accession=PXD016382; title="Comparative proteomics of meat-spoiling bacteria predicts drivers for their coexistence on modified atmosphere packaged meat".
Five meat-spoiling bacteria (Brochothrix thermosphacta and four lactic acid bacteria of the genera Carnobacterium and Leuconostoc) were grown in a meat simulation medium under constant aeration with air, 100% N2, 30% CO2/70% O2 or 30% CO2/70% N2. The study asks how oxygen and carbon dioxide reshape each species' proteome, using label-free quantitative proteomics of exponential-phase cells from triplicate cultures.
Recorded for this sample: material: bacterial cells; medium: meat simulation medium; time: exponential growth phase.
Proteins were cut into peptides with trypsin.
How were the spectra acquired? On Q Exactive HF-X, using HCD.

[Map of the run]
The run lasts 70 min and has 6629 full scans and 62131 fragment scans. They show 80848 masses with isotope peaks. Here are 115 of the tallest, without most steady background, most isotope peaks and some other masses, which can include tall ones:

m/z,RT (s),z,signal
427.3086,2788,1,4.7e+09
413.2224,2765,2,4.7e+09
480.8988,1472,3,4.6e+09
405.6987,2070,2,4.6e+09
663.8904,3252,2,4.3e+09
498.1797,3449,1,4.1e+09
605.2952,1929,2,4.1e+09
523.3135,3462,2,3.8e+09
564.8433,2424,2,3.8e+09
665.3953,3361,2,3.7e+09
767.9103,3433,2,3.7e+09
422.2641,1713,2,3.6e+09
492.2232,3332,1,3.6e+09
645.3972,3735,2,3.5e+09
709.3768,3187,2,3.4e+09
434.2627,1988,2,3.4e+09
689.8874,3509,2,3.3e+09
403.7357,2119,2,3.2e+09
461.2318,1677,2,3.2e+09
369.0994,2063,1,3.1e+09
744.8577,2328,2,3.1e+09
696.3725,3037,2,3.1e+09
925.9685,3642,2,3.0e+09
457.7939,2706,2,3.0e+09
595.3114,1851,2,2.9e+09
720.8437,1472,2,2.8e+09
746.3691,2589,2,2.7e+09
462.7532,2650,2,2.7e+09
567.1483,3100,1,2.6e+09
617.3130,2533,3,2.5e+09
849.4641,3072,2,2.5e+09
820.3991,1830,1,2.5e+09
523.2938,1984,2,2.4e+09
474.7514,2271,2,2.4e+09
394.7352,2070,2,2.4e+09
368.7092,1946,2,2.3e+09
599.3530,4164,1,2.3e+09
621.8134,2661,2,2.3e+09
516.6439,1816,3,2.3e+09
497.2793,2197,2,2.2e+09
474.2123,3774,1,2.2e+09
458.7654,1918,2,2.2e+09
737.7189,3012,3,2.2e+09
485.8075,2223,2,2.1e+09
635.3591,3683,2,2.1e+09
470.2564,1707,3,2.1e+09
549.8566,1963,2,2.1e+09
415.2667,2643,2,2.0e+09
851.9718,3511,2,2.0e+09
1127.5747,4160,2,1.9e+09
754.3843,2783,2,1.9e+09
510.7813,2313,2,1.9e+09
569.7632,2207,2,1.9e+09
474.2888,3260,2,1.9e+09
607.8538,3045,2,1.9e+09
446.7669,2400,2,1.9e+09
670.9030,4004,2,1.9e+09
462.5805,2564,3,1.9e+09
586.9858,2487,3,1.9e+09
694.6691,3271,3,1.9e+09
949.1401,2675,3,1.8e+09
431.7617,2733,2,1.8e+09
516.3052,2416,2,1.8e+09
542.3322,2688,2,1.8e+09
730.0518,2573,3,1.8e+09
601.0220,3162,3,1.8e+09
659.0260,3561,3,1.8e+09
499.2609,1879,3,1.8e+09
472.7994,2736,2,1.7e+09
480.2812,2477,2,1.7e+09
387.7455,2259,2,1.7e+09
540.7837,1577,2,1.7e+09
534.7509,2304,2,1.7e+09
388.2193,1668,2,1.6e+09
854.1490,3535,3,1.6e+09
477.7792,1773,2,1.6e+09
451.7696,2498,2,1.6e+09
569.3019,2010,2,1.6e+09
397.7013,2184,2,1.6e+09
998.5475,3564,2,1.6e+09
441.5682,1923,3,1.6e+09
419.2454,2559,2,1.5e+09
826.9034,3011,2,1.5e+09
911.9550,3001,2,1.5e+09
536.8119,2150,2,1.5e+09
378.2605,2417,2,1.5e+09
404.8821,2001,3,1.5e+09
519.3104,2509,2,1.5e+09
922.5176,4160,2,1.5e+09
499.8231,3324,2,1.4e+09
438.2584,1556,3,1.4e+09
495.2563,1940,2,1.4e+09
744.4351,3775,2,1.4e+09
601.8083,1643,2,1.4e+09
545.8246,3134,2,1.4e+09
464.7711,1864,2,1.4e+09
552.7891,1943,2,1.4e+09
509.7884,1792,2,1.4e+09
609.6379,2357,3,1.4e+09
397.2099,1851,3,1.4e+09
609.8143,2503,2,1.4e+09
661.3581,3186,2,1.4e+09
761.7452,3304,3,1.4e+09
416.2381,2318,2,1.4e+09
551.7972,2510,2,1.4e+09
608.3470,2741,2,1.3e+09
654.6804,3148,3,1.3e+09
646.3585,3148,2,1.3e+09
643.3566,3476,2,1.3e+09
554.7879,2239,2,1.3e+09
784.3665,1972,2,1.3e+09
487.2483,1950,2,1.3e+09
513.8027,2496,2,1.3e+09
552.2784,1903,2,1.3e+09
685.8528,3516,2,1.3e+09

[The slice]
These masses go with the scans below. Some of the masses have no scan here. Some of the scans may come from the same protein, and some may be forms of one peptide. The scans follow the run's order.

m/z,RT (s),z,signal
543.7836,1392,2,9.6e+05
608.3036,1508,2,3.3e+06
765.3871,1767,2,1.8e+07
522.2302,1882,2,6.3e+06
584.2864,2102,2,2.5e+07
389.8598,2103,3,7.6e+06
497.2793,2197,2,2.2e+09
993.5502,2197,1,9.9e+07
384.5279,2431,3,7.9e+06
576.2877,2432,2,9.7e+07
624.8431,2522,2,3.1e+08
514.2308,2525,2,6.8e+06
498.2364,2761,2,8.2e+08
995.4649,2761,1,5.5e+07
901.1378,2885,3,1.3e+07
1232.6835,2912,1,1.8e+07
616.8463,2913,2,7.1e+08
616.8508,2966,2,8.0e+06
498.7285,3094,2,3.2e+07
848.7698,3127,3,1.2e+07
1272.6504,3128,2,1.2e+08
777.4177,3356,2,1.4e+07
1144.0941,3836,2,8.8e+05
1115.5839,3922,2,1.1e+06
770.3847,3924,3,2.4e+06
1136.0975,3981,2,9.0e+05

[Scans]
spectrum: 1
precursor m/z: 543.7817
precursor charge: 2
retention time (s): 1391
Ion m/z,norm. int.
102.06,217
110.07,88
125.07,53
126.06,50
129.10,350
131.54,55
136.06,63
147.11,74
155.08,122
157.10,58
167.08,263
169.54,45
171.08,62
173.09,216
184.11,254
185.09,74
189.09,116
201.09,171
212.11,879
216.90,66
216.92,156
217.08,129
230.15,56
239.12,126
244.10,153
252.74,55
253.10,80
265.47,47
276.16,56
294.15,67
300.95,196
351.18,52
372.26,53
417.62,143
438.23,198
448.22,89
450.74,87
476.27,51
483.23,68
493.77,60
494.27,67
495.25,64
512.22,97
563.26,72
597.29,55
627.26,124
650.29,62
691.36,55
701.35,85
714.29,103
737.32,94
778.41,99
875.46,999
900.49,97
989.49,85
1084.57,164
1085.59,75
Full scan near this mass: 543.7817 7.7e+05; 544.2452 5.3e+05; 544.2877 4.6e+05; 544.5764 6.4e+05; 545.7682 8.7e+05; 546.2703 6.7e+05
Ranking:
  PNPSTNTVEK: high, 99%
Protein: Aldehyde-alcohol dehydrogenase (adhE, A0AAW9JXB7)
Ions assigned: 102.06 immonium E, 129.10 y1-H2O+, 147.11 y1+, 184.11 a2+, 212.11 b2+, 276.16 y2+, 438.23 y8++, 476.27 y4+, 495.25 y9++, 691.36 y6+, 778.41 y7+, 875.46 y8+, 989.49 y9+

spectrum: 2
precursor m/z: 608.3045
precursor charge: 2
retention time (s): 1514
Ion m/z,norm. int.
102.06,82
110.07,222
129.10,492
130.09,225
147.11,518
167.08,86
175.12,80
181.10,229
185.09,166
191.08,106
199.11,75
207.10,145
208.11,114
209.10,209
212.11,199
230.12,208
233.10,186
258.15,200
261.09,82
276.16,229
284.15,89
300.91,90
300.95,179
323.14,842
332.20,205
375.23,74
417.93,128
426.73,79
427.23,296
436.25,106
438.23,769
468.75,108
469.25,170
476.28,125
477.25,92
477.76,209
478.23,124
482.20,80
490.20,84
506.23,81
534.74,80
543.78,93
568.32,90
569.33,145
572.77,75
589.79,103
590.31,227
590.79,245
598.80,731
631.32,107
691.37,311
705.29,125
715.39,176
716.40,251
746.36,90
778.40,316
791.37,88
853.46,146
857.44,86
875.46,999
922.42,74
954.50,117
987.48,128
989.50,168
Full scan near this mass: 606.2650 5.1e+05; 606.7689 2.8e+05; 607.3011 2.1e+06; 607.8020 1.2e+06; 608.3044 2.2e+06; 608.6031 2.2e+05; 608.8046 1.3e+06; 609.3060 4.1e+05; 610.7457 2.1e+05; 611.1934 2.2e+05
Against scan 1, this peptide measures about 129.05 Da heavier. The peaks in common include scan 1's y1+, y2+, y4+, y6+, y7+, y8+, y8++ and y9+.
Ranking:
  EPNPSTNTVEK: high, 99%
Protein: Aldehyde-alcohol dehydrogenase (adhE, A0AAW9JXB7)
Ions assigned: 102.06 a1+, 129.10 y1-H2O+, 130.09 y1-NH3+, 147.11 y1+, 167.08 int PS-H2O, 185.09 int PS, 199.11 a2+, 209.10 b2-H2O+, 212.11 int PN, 258.15 y2-H2O+, 276.16 y2+, 323.14 b3-H2O+, 375.23 y3+, 438.23 y8++, 476.28 y4+, 543.78 y10++, 691.37 y6+, 778.40 y7+, 857.44 y8-H2O+, 875.46 y8+, 989.50 y9+

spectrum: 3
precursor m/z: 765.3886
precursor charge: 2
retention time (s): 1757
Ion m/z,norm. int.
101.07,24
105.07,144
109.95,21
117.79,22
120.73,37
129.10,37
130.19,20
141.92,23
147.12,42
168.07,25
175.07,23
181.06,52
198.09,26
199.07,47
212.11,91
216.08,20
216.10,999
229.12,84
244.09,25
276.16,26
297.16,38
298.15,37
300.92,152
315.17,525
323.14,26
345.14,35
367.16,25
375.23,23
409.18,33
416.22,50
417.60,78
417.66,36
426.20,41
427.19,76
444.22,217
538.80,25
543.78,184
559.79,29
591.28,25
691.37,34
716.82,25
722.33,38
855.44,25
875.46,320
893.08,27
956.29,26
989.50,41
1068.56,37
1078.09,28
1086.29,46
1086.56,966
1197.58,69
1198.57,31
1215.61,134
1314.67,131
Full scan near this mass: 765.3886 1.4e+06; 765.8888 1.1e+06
Relative to scan 2, this peptide measures about 314.17 Da heavier. The peaks in common include scan 2's y1+, y2+, y3+, y6+, y8+, y9+ and y10++.
Ranking:
  SQVEPNPSTNTVEK: high, 99%
Protein: Aldehyde-alcohol dehydrogenase (adhE, A0AAW9JXB7)
Ions assigned: 101.07 immonium Q, 129.10 y1-H2O+, 147.12 y1+, 198.09 b2-H2O+, 199.07 b2-NH3+, 212.11 int PN, 216.10 b2+, 229.12 int VE, 276.16 y2+, 297.16 b3-H2O+, 298.15 b3-NH3+, 315.17 b3+, 375.23 y3+, 416.22 a4+, 426.20 b4-H2O+, 427.19 b4-NH3+, 444.22 b4+, 543.78 y10++, 691.37 y6+, 875.46 y8+, 989.50 y9+, 1068.56 y10-H2O+, 1086.56 y10+, 1198.57 y11-NH3+, 1215.61 y11+, 1314.67 y12+

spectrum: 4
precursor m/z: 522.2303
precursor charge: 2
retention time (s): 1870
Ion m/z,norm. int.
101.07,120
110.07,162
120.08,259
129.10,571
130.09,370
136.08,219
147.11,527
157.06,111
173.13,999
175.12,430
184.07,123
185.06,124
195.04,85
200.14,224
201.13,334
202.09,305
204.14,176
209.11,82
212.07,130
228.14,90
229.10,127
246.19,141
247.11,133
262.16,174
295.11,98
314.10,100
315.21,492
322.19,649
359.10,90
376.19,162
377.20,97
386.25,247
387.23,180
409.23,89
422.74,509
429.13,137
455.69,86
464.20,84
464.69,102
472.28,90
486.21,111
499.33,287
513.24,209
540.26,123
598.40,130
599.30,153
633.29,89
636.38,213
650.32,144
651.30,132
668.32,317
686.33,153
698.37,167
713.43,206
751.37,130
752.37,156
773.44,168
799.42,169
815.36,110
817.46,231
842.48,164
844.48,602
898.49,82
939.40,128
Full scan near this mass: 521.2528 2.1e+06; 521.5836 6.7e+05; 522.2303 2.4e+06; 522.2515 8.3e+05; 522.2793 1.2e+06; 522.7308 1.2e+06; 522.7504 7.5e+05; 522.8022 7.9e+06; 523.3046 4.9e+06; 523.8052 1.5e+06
Ranking:
  NNM[Oxidation]QW[Dioxidation]FR: fairly high, 90%
Protein: Aldehyde-alcohol dehydrogenase (adhE, A0AAW9JXB7)
Ions assigned: 101.07 immonium Q, 120.08 immonium F, 175.12 y1+, 212.07 b2-NH3+, 229.10 b2+, 322.19 y2+, 359.10 b3-NH3+, 540.26 y3+, 650.32 y4-H2O+, 668.32 y4+, 751.37 y5-CH4SO+, 815.36 y5+

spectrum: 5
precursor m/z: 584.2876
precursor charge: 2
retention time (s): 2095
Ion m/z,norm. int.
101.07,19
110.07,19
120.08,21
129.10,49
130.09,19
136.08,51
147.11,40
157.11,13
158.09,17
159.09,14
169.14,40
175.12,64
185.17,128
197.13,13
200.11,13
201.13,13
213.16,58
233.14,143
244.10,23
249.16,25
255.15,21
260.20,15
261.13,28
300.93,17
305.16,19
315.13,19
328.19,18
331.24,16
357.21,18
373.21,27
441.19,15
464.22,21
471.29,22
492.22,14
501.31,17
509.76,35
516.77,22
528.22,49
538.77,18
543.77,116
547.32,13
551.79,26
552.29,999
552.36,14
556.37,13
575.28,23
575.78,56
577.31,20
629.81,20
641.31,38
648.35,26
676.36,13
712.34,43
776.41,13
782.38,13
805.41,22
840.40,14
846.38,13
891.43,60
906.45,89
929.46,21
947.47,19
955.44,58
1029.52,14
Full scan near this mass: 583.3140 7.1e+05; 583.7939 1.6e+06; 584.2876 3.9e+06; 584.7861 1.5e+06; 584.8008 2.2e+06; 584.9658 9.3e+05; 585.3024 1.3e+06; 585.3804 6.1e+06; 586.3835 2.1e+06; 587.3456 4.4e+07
Ranking:
  RNNM[Oxidation]QWFR: fairly high, 90%
Protein: Aldehyde-alcohol dehydrogenase (adhE, A0AAW9JXB7)
Ions assigned: 120.08 immonium F, 158.09 y1-NH3+, 159.09 immonium W, 175.12 y1+, 305.16 y2-NH3+, 575.28 p-H2O++, 575.78 p-NH3++, 846.38 b6+

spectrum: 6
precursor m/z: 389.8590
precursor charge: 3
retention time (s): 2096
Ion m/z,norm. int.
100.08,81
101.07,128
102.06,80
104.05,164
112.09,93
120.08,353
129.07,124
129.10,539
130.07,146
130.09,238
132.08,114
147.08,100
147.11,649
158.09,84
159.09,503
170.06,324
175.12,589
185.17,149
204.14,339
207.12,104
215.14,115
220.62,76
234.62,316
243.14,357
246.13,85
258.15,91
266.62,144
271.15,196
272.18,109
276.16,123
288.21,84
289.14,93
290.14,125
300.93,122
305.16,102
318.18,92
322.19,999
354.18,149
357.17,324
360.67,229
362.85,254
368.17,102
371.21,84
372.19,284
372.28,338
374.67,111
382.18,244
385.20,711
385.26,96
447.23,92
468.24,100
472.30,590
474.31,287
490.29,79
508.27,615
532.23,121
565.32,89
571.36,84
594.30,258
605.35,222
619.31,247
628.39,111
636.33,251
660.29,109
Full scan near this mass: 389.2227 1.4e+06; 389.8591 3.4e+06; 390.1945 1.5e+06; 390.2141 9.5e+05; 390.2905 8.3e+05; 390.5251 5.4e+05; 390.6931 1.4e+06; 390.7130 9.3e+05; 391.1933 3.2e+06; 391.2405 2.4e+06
Ranking:
  RNNM[Oxidation]QWFR: high, 99%
Protein: Aldehyde-alcohol dehydrogenase (adhE, A0AAW9JXB7)
Ions assigned: 101.07 immonium Q, 104.05 immonium M, 112.09 immonium R-NH3, 120.08 immonium F, 158.09 y1-NH3+, 159.09 immonium W, 175.12 y1+, 246.13 y3-NH3++, 266.62 b4++, 271.15 b2+, 305.16 y2-NH3+, 322.19 y2+, 368.17 b3-NH3+, 385.20 b3+, 468.24 b4-CH4SO+, 508.27 y3+, 532.23 b4+, 619.31 y4-NH3+, 636.33 y4+, 660.29 b5+

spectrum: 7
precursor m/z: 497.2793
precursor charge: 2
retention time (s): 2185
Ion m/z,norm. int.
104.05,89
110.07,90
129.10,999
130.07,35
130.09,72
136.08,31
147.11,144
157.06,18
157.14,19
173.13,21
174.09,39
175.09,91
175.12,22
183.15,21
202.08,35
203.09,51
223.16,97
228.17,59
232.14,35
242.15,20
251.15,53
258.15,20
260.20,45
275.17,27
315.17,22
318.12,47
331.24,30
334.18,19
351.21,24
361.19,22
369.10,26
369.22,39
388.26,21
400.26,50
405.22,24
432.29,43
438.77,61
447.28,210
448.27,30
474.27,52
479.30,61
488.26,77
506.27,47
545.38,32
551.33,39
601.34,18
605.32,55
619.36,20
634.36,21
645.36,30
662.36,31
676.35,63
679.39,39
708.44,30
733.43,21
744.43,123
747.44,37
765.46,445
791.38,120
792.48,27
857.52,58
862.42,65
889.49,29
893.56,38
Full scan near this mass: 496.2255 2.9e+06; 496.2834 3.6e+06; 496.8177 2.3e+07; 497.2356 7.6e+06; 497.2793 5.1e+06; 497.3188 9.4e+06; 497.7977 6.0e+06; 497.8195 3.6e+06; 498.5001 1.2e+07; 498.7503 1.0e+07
Ranking:
  NSLQYLQK: fairly high, 90%
Protein: Aldehyde-alcohol dehydrogenase (adhE, A0AAW9JXB7)
Ions assigned: 129.10 y1-H2O+, 130.09 y1-NH3+, 136.08 immonium Y, 147.11 y1+, 174.09 a2+, 202.08 b2+, 258.15 y2-NH3+, 275.17 y2+, 315.17 b3+, 388.26 y3+, 551.33 y4+, 662.36 y5-NH3+, 679.39 y5+, 792.48 y6+
Likely interfering peptide: MADAMIEGR, charge 2, m/z 497.24; its peaks: 175.12 y1+, 203.09 b2+, 232.14 y2+, 318.12 b3+, 474.27 y4+, 605.32 y5+, 676.35 y6+, 791.38 y7+, 862.42 y8+

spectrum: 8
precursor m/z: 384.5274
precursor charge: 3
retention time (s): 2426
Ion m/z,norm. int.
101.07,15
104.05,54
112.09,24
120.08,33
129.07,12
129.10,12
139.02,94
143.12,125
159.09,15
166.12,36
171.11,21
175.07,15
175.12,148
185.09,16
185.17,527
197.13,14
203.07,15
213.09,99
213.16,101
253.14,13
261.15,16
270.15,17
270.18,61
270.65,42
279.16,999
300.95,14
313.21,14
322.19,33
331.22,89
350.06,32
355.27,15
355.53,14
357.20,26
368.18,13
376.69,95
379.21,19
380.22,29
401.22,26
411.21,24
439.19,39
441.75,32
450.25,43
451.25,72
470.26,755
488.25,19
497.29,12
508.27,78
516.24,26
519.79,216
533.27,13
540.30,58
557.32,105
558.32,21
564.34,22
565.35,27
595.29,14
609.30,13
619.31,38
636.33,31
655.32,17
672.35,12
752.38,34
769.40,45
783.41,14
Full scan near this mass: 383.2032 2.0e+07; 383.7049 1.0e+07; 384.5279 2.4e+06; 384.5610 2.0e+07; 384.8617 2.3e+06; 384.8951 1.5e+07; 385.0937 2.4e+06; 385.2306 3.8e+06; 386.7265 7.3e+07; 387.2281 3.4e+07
Against scan 6, the neutral mass is about 15.99 Da lighter. The peaks in common include scan 6's y1+, y2+, y3+ and y4+. Shifted by that mass: that scan's b4+ to 516.24.
Ranking:
  RNNMQWFR: fairly high, 90%
Protein: Aldehyde-alcohol dehydrogenase (adhE, A0AAW9JXB7)
Ions assigned: 101.07 immonium Q, 104.05 immonium M, 112.09 immonium R-NH3, 120.08 immonium F, 159.09 immonium W, 175.12 y1+, 322.19 y2+, 357.20 a3+, 368.18 b3-NH3+, 488.25 a4+, 508.27 y3+, 516.24 b4+, 619.31 y4-NH3+, 636.33 y4+
Likely interfering peptide: LVGLPDPERR, charge 3, m/z 384.56; its peaks: 213.16 b2+, 270.18 b3+, 331.22 y2+, 557.32 y4+, 672.35 y5+, 769.40 y6+

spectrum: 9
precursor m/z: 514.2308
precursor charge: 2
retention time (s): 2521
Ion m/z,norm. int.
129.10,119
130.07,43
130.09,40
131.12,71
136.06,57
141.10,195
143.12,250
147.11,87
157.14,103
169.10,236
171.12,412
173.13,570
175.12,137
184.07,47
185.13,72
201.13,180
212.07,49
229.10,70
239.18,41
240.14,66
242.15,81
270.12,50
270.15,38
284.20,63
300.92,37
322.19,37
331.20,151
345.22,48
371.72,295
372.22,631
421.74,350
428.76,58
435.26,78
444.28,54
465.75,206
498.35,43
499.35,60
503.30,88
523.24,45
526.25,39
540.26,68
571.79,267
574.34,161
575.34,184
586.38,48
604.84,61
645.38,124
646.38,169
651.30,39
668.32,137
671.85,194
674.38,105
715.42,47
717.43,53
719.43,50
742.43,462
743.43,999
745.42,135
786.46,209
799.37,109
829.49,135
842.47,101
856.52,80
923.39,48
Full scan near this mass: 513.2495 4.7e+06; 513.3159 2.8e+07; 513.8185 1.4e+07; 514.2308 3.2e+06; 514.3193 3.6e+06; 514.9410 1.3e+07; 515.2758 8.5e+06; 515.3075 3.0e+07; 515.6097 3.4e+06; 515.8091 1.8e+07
Ranking:
  NNMQW[Dioxidation]FR: low, 40%
Protein: Aldehyde-alcohol dehydrogenase (adhE, A0AAW9JXB7), if the peptide is right
Ions assigned: 175.12 y1+, 212.07 b2-NH3+, 229.10 b2+, 322.19 y2+, 523.24 y3-NH3+, 540.26 y3+, 651.30 y4-NH3+, 668.32 y4+, 799.37 y5+

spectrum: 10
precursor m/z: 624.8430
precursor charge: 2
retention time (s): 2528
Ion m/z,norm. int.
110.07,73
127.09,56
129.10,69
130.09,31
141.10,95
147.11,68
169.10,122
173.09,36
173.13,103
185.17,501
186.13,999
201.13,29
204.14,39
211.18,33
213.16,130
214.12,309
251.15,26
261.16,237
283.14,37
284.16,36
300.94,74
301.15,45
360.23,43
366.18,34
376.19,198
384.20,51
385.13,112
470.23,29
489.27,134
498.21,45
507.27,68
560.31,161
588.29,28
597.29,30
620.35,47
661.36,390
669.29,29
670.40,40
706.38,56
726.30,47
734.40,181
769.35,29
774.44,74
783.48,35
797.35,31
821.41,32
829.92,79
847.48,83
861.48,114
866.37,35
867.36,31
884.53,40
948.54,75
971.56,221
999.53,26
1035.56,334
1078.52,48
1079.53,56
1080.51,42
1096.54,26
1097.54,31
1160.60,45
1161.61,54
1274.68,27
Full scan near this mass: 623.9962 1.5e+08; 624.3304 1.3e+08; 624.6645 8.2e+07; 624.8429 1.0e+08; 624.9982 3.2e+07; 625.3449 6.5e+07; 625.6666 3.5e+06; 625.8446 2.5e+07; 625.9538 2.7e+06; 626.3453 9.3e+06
Ranking:
  NVSTINLM[Oxidation]NVK: high, 99%
Protein: Aldehyde-alcohol dehydrogenase (adhE, A0AAW9JXB7)
Ions assigned: 129.10 y1-H2O+, 130.09 y1-NH3+, 147.11 y1+, 186.13 a2+, 214.12 b2+, 283.14 b3-H2O+, 301.15 b3+, 360.23 y3+, 384.20 b4-H2O+, 507.27 y4+, 620.35 y5+, 670.40 y6-CH4SO+, 734.40 y6+, 783.48 y7-CH4SO+, 847.48 y7+, 884.53 y8-CH4SO+, 948.54 y8+, 971.56 y9-CH4SO+, 1035.56 y9+

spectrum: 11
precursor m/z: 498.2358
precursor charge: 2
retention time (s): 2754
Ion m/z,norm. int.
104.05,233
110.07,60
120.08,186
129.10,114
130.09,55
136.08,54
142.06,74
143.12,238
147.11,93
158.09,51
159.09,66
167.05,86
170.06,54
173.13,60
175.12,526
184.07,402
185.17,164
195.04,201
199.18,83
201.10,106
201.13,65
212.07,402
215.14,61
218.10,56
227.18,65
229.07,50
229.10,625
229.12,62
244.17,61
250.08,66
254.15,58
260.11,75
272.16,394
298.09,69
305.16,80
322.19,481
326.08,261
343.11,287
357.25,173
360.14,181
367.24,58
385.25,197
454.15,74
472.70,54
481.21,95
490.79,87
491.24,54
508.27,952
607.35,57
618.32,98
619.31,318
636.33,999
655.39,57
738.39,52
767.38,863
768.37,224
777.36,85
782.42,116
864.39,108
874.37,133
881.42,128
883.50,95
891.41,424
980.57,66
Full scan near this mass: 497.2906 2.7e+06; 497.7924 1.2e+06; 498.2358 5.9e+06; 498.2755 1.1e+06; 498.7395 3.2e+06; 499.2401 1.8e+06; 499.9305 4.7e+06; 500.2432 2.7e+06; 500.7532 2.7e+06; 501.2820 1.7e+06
Relative to scan 8, the neutral mass is about 156.10 Da lighter. The peaks in common include scan 8's y1+, y2+, y3+ and y4+. Moved by the same mass: that scan's b4+ to 360.14 (b3+ here).
Ranking:
  NNMQWFR: high, 99%
Protein: Aldehyde-alcohol dehydrogenase (adhE, A0AAW9JXB7)
Ions assigned: 104.05 immonium M, 120.08 immonium F, 158.09 y1-NH3+, 159.09 immonium W, 175.12 y1+, 201.10 a2+, 212.07 b2-NH3+, 229.10 b2+, 260.11 int MQ, 305.16 y2-NH3+, 322.19 y2+, 343.11 b3-NH3+, 360.14 b3+, 508.27 y3+, 618.32 y4-H2O+, 619.31 y4-NH3+, 636.33 y4+, 767.38 y5+, 864.39 y6-NH3+, 881.42 y6+

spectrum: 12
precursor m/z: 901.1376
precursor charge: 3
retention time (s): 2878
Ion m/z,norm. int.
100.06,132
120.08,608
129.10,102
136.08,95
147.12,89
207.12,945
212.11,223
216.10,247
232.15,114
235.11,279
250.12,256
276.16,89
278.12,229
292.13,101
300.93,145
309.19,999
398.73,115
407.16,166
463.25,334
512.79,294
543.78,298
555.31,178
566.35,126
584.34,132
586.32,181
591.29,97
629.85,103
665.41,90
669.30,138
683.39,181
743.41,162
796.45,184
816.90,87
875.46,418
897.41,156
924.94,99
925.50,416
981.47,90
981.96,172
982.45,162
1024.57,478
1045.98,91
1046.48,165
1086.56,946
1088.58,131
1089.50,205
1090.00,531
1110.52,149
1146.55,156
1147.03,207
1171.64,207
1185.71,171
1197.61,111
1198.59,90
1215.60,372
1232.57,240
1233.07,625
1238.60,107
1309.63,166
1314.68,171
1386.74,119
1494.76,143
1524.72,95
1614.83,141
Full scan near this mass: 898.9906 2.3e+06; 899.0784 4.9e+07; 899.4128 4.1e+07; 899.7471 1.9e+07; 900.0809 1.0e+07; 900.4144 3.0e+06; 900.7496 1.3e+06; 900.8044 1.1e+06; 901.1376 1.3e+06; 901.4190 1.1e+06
Ranking:
  RNNAVQIEVFSQVEPNPSTNTVEK picked at isotope +1: fairly high, 90%
Protein: Aldehyde-alcohol dehydrogenase (adhE, A0AAW9JXB7)
Ions assigned: 120.08 immonium F, 129.10 y1-H2O+, 147.12 y1+, 276.16 y2+, 398.73 b7++, 463.25 b8++, 512.79 b9++, 543.78 y10++, 555.31 b5+, 586.32 b10++, 629.85 b11++, 743.41 b13++, 796.45 b7+, 875.46 y8+, 925.50 b8+, 1024.57 b9+, 1086.56 y10+, 1171.64 b10+, 1215.60 y11+, 1314.68 y12+, 1386.74 b12+, 1614.83 b14+

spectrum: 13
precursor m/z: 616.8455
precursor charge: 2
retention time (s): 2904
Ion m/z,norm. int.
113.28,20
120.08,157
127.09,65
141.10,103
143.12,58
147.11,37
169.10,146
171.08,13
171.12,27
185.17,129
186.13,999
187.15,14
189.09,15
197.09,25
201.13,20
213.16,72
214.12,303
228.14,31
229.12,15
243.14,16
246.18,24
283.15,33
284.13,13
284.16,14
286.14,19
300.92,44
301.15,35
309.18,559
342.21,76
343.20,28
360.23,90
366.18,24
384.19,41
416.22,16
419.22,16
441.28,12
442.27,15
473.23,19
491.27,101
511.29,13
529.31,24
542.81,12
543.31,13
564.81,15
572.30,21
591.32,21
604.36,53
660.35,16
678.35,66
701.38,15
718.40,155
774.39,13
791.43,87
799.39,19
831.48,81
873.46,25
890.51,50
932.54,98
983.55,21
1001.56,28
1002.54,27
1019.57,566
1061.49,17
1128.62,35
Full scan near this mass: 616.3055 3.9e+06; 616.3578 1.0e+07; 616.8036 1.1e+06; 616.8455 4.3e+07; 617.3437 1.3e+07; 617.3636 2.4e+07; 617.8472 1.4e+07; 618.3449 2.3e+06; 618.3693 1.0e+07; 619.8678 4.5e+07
Compared with scan 10, this peptide measures about 15.99 Da lighter. Shared peaks include that scan's b2+, b3+, y1+ and y3+. Moved by the same mass: that scan's y4+ to 491.27, y5+ to 604.36, y6+ to 718.40, y7+ to 831.48, y8+ to 932.54.
Ranking:
  NVSTINLMNVK: high, 99%
Protein: Aldehyde-alcohol dehydrogenase (adhE, A0AAW9JXB7)
Ions assigned: 147.11 y1+, 171.08 int ST-H2O, 186.13 a2+, 189.09 int ST, 197.09 b2-NH3+, 214.12 b2+, 228.14 int IN, 246.18 y2+, 283.15 b3-H2O+, 284.13 b3-NH3+, 301.15 b3+, 343.20 y3-NH3+, 360.23 y3+, 384.19 b4-H2O+, 416.22 int STIN, 442.27 int TINL, 473.23 int NLMN, 491.27 y4+, 604.36 y5+, 701.38 y6-NH3+, 718.40 y6+, 831.48 y7+, 873.46 b8+, 932.54 y8+, 1001.56 y9-H2O+, 1002.54 y9-NH3+, 1019.57 y9+

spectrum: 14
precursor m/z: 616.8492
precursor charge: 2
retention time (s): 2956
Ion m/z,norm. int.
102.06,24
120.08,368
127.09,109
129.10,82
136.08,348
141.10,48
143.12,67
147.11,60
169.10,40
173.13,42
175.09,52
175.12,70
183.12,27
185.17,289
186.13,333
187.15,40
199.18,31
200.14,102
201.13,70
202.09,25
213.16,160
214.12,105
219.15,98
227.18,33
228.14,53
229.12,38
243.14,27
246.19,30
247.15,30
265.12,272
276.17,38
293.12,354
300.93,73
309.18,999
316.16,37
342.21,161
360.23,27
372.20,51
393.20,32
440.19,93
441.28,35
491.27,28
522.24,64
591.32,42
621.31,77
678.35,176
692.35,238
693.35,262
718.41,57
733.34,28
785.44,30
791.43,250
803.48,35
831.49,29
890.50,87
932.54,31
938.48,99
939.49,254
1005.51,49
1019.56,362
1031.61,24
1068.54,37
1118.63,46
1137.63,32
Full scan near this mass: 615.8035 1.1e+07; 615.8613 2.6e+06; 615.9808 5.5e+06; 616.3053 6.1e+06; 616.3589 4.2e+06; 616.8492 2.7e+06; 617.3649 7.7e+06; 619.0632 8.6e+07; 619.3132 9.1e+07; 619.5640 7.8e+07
Same precursor as scan 13. Shared peaks include scan 13's y1+, y2+, y3+, y4+, y6+, y7+, y8+ and y9+.
Ranking:
  NVSTINLMNVK: fairly high, 90%
Protein: Aldehyde-alcohol dehydrogenase (adhE, A0AAW9JXB7)
Ions assigned: 129.10 y1-H2O+, 147.11 y1+, 186.13 a2+, 214.12 b2+, 246.19 y2+, 360.23 y3+, 491.27 y4+, 718.41 y6+, 831.49 y7+, 932.54 y8+, 1019.56 y9+, 1118.63 y10+

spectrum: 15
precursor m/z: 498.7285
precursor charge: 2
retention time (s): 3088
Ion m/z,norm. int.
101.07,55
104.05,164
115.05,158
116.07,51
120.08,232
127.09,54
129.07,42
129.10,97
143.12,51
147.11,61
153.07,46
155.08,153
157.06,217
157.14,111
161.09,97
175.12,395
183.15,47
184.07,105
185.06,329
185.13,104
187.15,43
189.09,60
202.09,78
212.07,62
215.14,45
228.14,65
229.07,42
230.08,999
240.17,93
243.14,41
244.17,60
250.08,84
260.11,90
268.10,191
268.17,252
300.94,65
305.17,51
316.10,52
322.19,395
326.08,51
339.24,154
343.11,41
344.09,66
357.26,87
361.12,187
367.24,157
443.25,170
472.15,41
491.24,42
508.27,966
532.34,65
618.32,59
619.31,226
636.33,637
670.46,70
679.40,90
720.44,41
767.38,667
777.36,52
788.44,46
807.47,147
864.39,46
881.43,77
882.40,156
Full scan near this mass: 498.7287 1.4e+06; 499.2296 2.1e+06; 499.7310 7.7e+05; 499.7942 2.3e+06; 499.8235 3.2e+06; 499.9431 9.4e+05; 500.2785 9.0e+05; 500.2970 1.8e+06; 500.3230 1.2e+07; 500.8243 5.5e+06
Relative to scan 11, the neutral mass is about 0.99 Da heavier. Shared peaks include scan 11's y1+, y2+, y3+, y4+ and y5+. Shifted by that mass: scan 11's b2+ to 230.08, b3+ to 361.12, y6+ to 882.40.
Ranking:
  NN[Deamidated]MQWFR: medium, 65%
  N[Deamidated]NMQWFR: very low, 35%
The fragments leave the site open.
Protein: Aldehyde-alcohol dehydrogenase (adhE, A0AAW9JXB7)
Ions assigned, taking the likeliest candidate: 101.07 immonium Q, 104.05 immonium M, 120.08 immonium F, 175.12 y1+, 202.09 a2+, 212.07 b2-H2O+, 230.08 b2+, 260.11 int MQ, 305.17 y2-NH3+, 322.19 y2+, 343.11 b3-H2O+, 344.09 b3-NH3+, 361.12 b3+, 472.15 b4-NH3+, 491.24 y3-NH3+, 508.27 y3+, 618.32 y4-H2O+, 619.31 y4-NH3+, 636.33 y4+, 767.38 y5+, 882.40 y6+

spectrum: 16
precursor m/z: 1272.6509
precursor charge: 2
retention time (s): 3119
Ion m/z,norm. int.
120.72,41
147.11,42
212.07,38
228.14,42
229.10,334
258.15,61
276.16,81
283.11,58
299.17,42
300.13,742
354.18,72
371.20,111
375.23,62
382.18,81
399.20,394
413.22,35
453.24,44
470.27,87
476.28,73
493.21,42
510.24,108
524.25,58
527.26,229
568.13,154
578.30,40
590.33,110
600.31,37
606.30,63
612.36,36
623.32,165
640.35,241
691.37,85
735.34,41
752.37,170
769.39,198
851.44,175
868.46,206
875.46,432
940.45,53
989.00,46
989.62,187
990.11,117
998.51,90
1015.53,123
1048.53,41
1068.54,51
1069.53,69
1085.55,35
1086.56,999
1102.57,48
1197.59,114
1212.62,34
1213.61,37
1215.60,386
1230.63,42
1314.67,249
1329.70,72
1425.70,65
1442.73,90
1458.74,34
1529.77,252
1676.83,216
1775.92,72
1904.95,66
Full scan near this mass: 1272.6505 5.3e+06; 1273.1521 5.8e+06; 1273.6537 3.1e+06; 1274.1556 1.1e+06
Compared with scan 3, the neutral mass is about 1014.52 Da heavier. Recurring here: that scan's y1+, y2+, y3+, y6+, y8+, y10+, y11+ and y12+. Shifted by that mass: that scan's b2+ to 1230.63 (b11+ here), b3+ to 1329.70 (b12+ here), b4+ to 1458.74 (b13+ here).
Ranking:
  NNAVQIEVFSQVEPNPSTNTVEK: high, 99%
Protein: Aldehyde-alcohol dehydrogenase (adhE, A0AAW9JXB7)
Ions assigned: 147.11 y1+, 212.07 b2-NH3+, 228.14 int VQ, 229.10 b2+, 258.15 y2-H2O+, 276.16 y2+, 283.11 b3-NH3+, 299.17 int AVQ, 300.13 b3+, 371.20 int QIE, 375.23 y3+, 382.18 b4-NH3+, 399.20 b4+, 413.22 int NAVQ, 470.27 int VQIE, 476.28 y4+, 510.24 b5-NH3+, 527.26 b5+, 590.33 y5+, 600.31 int PSTNTV, 623.32 b6-NH3+, 640.35 b6+, 691.37 y6+, 752.37 b7-NH3+, 769.39 b7+, 851.44 b8-NH3+, 868.46 b8+, 875.46 y8+, 998.51 b9-NH3+, 1015.53 b9+, 1068.54 y10-H2O+, 1069.53 y10-NH3+, 1086.56 y10+, 1102.57 b10+, 1197.59 y11-H2O+, 1212.62 b11-H2O+, 1213.61 b11-H2O+ M+1, 1215.60 y11+, 1230.63 b11+, 1314.67 y12+, 1329.70 b12+, 1425.70 y13-NH3+, 1442.73 y13+, 1458.74 b13+, 1529.77 y14+, 1676.83 y15+, 1775.92 y16+, 1904.95 y17+

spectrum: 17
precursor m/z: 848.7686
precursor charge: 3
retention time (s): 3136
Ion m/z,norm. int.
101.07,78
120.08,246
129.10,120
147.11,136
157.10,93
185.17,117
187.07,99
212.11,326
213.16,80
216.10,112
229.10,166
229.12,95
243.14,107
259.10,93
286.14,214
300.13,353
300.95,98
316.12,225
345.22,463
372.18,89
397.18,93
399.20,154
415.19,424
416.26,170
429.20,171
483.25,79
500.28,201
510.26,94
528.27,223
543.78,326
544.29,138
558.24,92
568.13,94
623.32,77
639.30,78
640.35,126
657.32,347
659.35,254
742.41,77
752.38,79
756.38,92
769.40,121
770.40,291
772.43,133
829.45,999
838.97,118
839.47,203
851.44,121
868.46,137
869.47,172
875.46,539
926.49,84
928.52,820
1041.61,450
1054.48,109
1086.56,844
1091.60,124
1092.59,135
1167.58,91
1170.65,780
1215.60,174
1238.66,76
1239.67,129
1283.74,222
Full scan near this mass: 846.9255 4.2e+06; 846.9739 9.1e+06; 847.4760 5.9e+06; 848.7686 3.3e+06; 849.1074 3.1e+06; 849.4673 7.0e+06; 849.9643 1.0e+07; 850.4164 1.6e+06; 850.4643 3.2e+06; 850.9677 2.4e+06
Same neutral mass as scan 16, in a different charge state and at about the same time. The peaks in common include that scan's b4+, b6+, b7+, b8+, y1+, y8+, y10+ and y11+.
Ranking:
  NNAVQIEVFSQVEPNPSTNTVEK: fairly high, 90%
Protein: Aldehyde-alcohol dehydrogenase (adhE, A0AAW9JXB7)
Ions assigned: 101.07 immonium Q, 120.08 immonium F, 129.10 y1-H2O+, 147.11 y1+, 229.10 b2+, 300.13 b3+, 399.20 b4+, 543.78 y10++, 623.32 b6-NH3+, 640.35 b6+, 756.38 y14-H2O++, 769.40 b7+, 851.44 b8-NH3+, 868.46 b8+, 875.46 y8+, 1086.56 y10+, 1215.60 y11+
Likely interfering peptide: VGEEIEIVGINEAPTK, charge 2, m/z 849.46; its peaks: 157.10 b2+, 286.14 b3+, 345.22 y3+, 415.19 b4+, 416.26 y4+, 528.27 b5+, 657.32 b6+, 659.35 y6+, 770.40 b7+, 772.43 y7+, 829.45 y8+, 869.47 b8+, 926.49 b9+, 928.52 y9+, 1041.61 y10+, 1170.65 y11+, 1283.74 y12+

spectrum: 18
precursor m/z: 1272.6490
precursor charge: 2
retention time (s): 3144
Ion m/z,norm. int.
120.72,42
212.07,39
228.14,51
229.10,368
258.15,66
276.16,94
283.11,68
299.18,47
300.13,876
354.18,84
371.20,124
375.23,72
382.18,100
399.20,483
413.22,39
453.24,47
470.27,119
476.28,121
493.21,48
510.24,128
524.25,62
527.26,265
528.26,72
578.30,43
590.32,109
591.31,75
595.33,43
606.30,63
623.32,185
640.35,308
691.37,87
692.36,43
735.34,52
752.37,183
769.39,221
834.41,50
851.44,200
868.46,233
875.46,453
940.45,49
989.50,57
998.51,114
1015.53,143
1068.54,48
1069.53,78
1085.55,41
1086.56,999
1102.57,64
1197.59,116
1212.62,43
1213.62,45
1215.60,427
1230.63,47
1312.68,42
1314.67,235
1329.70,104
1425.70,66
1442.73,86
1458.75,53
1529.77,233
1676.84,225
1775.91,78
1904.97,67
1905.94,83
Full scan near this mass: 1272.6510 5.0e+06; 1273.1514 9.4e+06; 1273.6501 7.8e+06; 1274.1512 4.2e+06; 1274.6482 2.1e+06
The same neutral mass as scan 17, in a different charge state and at about the same time. The peaks in common include scan 17's b3+, b4+, b6+, b7+, b8+, y8+, y10+ and y11+.
Ranking:
  NNAVQIEVFSQVEPNPSTNTVEK: high, 99%
Protein: Aldehyde-alcohol dehydrogenase (adhE, A0AAW9JXB7)
Ions assigned: 212.07 b2-NH3+, 228.14 int VQ, 229.10 b2+, 258.15 y2-H2O+, 276.16 y2+, 283.11 b3-NH3+, 299.18 int AVQ, 300.13 b3+, 375.23 y3+, 382.18 b4-NH3+, 399.20 b4+, 413.22 int NAVQ, 470.27 int VQIE, 476.28 y4+, 510.24 b5-NH3+, 527.26 b5+, 590.32 y5+, 623.32 b6-NH3+, 640.35 b6+, 691.37 y6+, 752.37 b7-NH3+, 769.39 b7+, 851.44 b8-NH3+, 868.46 b8+, 875.46 y8+, 989.50 y9+, 998.51 b9-NH3+, 1015.53 b9+, 1068.54 y10-H2O+, 1069.53 y10-NH3+, 1086.56 y10+, 1102.57 b10+, 1197.59 y11-H2O+, 1212.62 b11-H2O+, 1213.62 b11-H2O+ M+1, 1215.60 y11+, 1230.63 b11+, 1312.68 b12-NH3+, 1314.67 y12+, 1329.70 b12+, 1425.70 y13-NH3+, 1442.73 y13+, 1458.75 b13+, 1529.77 y14+, 1676.84 y15+, 1775.91 y16+

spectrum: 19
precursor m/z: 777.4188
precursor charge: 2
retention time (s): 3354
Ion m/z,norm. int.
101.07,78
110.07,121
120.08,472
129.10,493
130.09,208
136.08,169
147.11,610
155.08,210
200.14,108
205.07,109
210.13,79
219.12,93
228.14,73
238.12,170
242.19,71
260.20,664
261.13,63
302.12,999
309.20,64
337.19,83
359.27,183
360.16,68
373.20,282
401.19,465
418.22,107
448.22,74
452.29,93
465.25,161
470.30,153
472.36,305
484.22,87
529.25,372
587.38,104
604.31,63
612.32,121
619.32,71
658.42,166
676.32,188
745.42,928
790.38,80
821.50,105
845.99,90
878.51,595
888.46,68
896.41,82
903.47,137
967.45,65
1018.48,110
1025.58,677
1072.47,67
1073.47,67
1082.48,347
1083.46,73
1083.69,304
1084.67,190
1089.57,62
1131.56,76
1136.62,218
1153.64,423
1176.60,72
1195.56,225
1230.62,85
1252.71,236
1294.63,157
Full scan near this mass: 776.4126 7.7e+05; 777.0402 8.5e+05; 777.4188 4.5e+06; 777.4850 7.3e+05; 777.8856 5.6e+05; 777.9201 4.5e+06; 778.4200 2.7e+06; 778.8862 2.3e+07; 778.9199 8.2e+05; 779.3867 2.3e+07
Ranking:
  PGM[Oxidation]VQFGYADLVIK: high, 98%
Protein: Aldehyde-alcohol dehydrogenase (adhE, A0AAW9JXB7)
Ions assigned: 101.07 immonium Q, 120.08 immonium F, 129.10 y1-H2O+, 130.09 y1-NH3+, 136.08 immonium Y, 147.11 y1+, 155.08 b2+, 200.14 int VQ-CO, 205.07 int GM[Oxidation], 228.14 int VQ, 238.12 b3-CH4SO+, 242.19 y2-H2O+, 260.20 y2+, 302.12 b3+, 337.19 b4-CH4SO+, 359.27 y3+, 373.20 a4+, 401.19 b4+, 465.25 b5-CH4SO+, 472.36 y4+, 529.25 b5+, 587.38 y5+, 612.32 b6-CH4SO+, 658.42 y6+, 676.32 b6+, 745.42 p-CH4SO++, 878.51 y8+, 896.41 b8+, 967.45 b9+, 1018.48 b10-CH4SO+, 1025.58 y9+, 1082.48 b10+, 1131.56 b11-CH4SO+, 1136.62 y10-NH3+, 1153.64 y10+, 1195.56 b11+, 1230.62 b12-CH4SO+, 1252.71 y11+, 1294.63 b12+

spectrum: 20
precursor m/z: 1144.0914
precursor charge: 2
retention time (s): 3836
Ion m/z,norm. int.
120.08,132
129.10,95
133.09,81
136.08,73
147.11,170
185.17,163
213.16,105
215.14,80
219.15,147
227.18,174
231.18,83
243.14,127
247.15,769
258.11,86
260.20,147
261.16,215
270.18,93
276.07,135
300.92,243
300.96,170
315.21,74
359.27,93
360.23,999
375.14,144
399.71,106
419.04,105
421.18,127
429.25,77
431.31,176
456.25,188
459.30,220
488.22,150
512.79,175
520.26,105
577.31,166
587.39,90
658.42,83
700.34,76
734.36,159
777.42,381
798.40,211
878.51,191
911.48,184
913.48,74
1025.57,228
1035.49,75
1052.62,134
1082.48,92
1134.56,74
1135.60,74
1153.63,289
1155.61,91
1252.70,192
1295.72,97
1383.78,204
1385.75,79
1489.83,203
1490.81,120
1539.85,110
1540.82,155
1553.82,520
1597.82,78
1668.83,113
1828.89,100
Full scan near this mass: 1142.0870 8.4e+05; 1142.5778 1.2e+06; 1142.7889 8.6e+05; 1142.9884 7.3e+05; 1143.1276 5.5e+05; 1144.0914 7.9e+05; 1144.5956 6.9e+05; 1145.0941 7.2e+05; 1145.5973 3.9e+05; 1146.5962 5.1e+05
Compared with scan 19, this peptide measures about 733.35 Da heavier. Recurring here: that scan's y2+, y3+, y5+, y6+, y8+, y9+, y10+ and y11+. Moved by the same mass: scan 19's b3+ to 1035.49 (b9+ here), b4+ to 1134.56 (b10+ here).
Ranking:
  VFLVC[Carbamidomethyl]DPGM[Oxidation]VQFGYADLVIK: high, 99%
Protein: Aldehyde-alcohol dehydrogenase (adhE, A0AAW9JXB7)
Ions assigned: 120.08 immonium F, 129.10 y1-H2O+, 136.08 immonium Y, 147.11 y1+, 185.17 int LV-CO, 213.16 int LV, 219.15 a2+, 247.15 b2+, 260.20 y2+, 261.16 int FL, 276.07 int C[Carbamidomethyl]D, 359.27 y3+, 360.23 b3+, 375.14 int VC[Carbamidomethyl]D, 431.31 a4+, 459.30 b4+, 488.22 int LVC[Carbamidomethyl]D, 587.39 y5+, 658.42 y6+, 734.36 b6+, 777.42 y14++, 878.51 y8+, 1025.57 y9+, 1035.49 b9+, 1134.56 b10+, 1135.60 p-NH3++, 1153.63 y10+, 1252.70 y11+, 1489.83 y14-CH4SO+, 1553.82 y14+, 1668.83 y15+, 1828.89 y16+

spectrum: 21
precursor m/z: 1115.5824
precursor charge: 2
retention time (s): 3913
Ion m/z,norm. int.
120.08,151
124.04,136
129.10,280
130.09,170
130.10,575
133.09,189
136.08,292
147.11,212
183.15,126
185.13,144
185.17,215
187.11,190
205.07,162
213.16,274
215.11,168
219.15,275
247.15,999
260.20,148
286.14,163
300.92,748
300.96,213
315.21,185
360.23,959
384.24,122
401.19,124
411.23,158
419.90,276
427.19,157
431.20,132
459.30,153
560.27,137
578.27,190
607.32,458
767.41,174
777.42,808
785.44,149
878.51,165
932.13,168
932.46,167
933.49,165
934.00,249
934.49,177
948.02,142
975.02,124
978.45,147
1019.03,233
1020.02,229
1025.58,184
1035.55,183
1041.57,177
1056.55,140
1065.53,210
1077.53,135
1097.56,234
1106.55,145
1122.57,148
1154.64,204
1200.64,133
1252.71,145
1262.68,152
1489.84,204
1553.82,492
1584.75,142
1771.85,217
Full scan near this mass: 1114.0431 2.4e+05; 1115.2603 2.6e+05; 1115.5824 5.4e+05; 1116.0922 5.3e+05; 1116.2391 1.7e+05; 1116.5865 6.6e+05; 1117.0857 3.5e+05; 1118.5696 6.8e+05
Relative to scan 20, this peptide measures about 57.02 Da lighter. The peaks in common include that scan's b4+, y1+, y2+, y8+, y9+, y11+, y14+ and y14++. Shifted by that mass: scan 20's b9+ to 978.45, b10+ to 1077.53, y16+ to 1771.85.
Ranking:
  VFLVCDPGM[Oxidation]VQFGYADLVIK: fairly high, 85%
  VFLVCDP[Oxidation]GMVQFGYADLVIK: very low, 10%
The fragments leave the site open.
Protein: Aldehyde-alcohol dehydrogenase (adhE, A0AAW9JXB7)
Ions assigned, taking the likeliest candidate: 120.08 immonium F, 129.10 y1-H2O+, 130.09 y1-NH3+, 136.08 immonium Y, 147.11 y1+, 219.15 a2+, 247.15 b2+, 260.20 y2+, 360.23 b3+, 401.19 int PGM[Oxidation]V, 431.20 int LVCD, 459.30 b4+, 777.42 y14++, 878.51 y8+, 978.45 b9+, 1025.58 y9+, 1077.53 b10+, 1252.71 y11+, 1553.82 y14+, 1771.85 y16+

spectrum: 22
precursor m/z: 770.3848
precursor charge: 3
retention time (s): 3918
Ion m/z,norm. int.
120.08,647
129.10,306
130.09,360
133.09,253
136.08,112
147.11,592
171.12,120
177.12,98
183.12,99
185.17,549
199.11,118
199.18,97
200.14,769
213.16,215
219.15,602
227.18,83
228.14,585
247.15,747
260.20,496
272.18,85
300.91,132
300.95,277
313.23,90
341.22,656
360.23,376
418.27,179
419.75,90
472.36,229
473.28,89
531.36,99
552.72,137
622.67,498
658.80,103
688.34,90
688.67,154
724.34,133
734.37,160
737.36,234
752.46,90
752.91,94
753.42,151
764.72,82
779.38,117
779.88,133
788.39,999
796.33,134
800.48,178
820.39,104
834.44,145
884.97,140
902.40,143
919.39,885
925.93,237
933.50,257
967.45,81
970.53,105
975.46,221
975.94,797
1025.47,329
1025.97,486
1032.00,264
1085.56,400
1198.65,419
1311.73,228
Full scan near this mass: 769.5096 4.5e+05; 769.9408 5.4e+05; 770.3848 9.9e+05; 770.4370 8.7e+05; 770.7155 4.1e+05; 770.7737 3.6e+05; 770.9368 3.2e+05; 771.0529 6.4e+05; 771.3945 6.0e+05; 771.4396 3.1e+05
Ranking:
  VFLVC[Carbamidomethyl]DPGMVQFGYADLVIK with a calcium ion in place of two protons (+37.947 Da); the site is not settled: low, 40%
Protein: Aldehyde-alcohol dehydrogenase (adhE, A0AAW9JXB7), if the peptide is right
Ions assigned: 120.08 immonium F, 129.10 y1-H2O+, 130.09 y1-NH3+, 136.08 immonium Y, 147.11 y1+, 219.15 a2+, 247.15 b2+, 260.20 y2+, 360.23 b3+, 472.36 y4+, 688.34 y18+++, 688.67 y18+++ M+1, 737.36 y19+++, 925.93 y16++, 975.46 y17++, 1032.00 y18++

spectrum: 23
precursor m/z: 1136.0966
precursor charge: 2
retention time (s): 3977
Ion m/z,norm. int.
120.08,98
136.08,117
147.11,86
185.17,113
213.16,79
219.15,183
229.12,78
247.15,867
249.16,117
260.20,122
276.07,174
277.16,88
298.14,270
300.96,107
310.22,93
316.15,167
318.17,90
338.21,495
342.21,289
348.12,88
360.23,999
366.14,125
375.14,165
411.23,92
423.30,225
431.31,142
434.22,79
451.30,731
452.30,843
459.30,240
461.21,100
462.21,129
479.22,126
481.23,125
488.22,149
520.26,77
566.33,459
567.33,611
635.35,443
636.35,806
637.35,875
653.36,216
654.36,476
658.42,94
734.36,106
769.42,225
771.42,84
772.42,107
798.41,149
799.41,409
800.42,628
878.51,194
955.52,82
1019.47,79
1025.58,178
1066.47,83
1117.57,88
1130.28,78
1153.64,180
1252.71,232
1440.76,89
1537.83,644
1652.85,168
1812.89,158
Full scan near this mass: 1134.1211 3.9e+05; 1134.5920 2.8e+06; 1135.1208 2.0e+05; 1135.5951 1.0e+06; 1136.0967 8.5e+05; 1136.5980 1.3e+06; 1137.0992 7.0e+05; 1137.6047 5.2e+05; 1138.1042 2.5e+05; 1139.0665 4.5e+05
Against scan 20, this peptide measures about 15.99 Da lighter. Recurring here: that scan's b6+, y1+, y2+, y6+, y8+, y9+, y10+ and y11+. Moved by the same mass, divided by the ion's charge: that scan's y14+ to 1537.83, y14++ to 769.42, y15+ to 1652.85, y16+ to 1812.89.
Ranking:
  VFLVC[Carbamidomethyl]DPGMVQFGYADLVIK: high, 99%
Protein: Aldehyde-alcohol dehydrogenase (adhE, A0AAW9JXB7)
Ions assigned: 120.08 immonium F, 136.08 immonium Y, 147.11 y1+, 219.15 a2+, 247.15 b2+, 260.20 y2+, 360.23 b3+, 375.14 int VC[Carbamidomethyl]D, 431.31 a4+, 459.30 b4+, 488.22 int LVC[Carbamidomethyl]D, 658.42 y6+, 734.36 b6+, 769.42 y14++, 878.51 y8+, 1019.47 b9+, 1025.58 y9+, 1153.64 y10+, 1252.71 y11+, 1440.76 y13+, 1537.83 y14+, 1652.85 y15+, 1812.89 y16+

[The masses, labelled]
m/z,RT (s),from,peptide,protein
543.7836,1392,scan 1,PNPSTNTVEK,adhE
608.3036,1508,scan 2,EPNPSTNTVEK,adhE
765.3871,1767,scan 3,SQVEPNPSTNTVEK,adhE
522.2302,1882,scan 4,NNM[Oxidation]QW[Dioxidation]FR,adhE
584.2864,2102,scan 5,RNNM[Oxidation]QWFR,adhE
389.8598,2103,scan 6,RNNM[Oxidation]QWFR,adhE
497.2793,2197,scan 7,NSLQYLQK,adhE
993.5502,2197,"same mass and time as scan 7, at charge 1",NSLQYLQK,adhE
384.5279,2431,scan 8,RNNMQWFR,adhE
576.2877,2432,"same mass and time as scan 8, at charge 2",RNNMQWFR,adhE
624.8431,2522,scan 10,NVSTINLM[Oxidation]NVK,adhE
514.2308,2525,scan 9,NNMQW[Dioxidation]FR (only a guess),"adhE, if the peptide is right"
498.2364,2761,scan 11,NNMQWFR,adhE
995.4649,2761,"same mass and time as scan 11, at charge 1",NNMQWFR,adhE
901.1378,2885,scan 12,RNNAVQIEVFSQVEPNPSTNTVEK picked at isotope +1,adhE
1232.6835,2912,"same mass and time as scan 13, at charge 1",NVSTINLMNVK,adhE
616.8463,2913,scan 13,NVSTINLMNVK,adhE
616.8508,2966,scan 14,NVSTINLMNVK,adhE
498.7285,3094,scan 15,NN[Deamidated]MQWFR (site uncertain),adhE
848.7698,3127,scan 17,NNAVQIEVFSQVEPNPSTNTVEK,adhE
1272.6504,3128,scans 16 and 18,NNAVQIEVFSQVEPNPSTNTVEK,adhE
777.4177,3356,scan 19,PGM[Oxidation]VQFGYADLVIK,adhE
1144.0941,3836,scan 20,VFLVC[Carbamidomethyl]DPGM[Oxidation]VQFGYADLVIK,adhE
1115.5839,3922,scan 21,VFLVCDPGM[Oxidation]VQFGYADLVIK (site uncertain),adhE
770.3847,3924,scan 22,VFLVC[Carbamidomethyl]DPGMVQFGYADLVIK + a calcium ion in place of two protons (+37.947 Da) (site open) (only a guess),"adhE, if the peptide is right"
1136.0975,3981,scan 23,VFLVC[Carbamidomethyl]DPGMVQFGYADLVIK,adhE

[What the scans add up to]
- Scans 1, 2, 3, 4, 5, 6, 7, 8, 10, 11, 12, 13, 14, 15, 16, 17, 18, 19, 20, 21 and 23: 11 peptides of Aldehyde-alcohol dehydrogenase (adhE, A0AAW9JXB7). These scans cover residues 443-453, 459-466, 476-483, 490-509 and 514-537 of its 869 residues. Scans 9 and 22 may belong here too.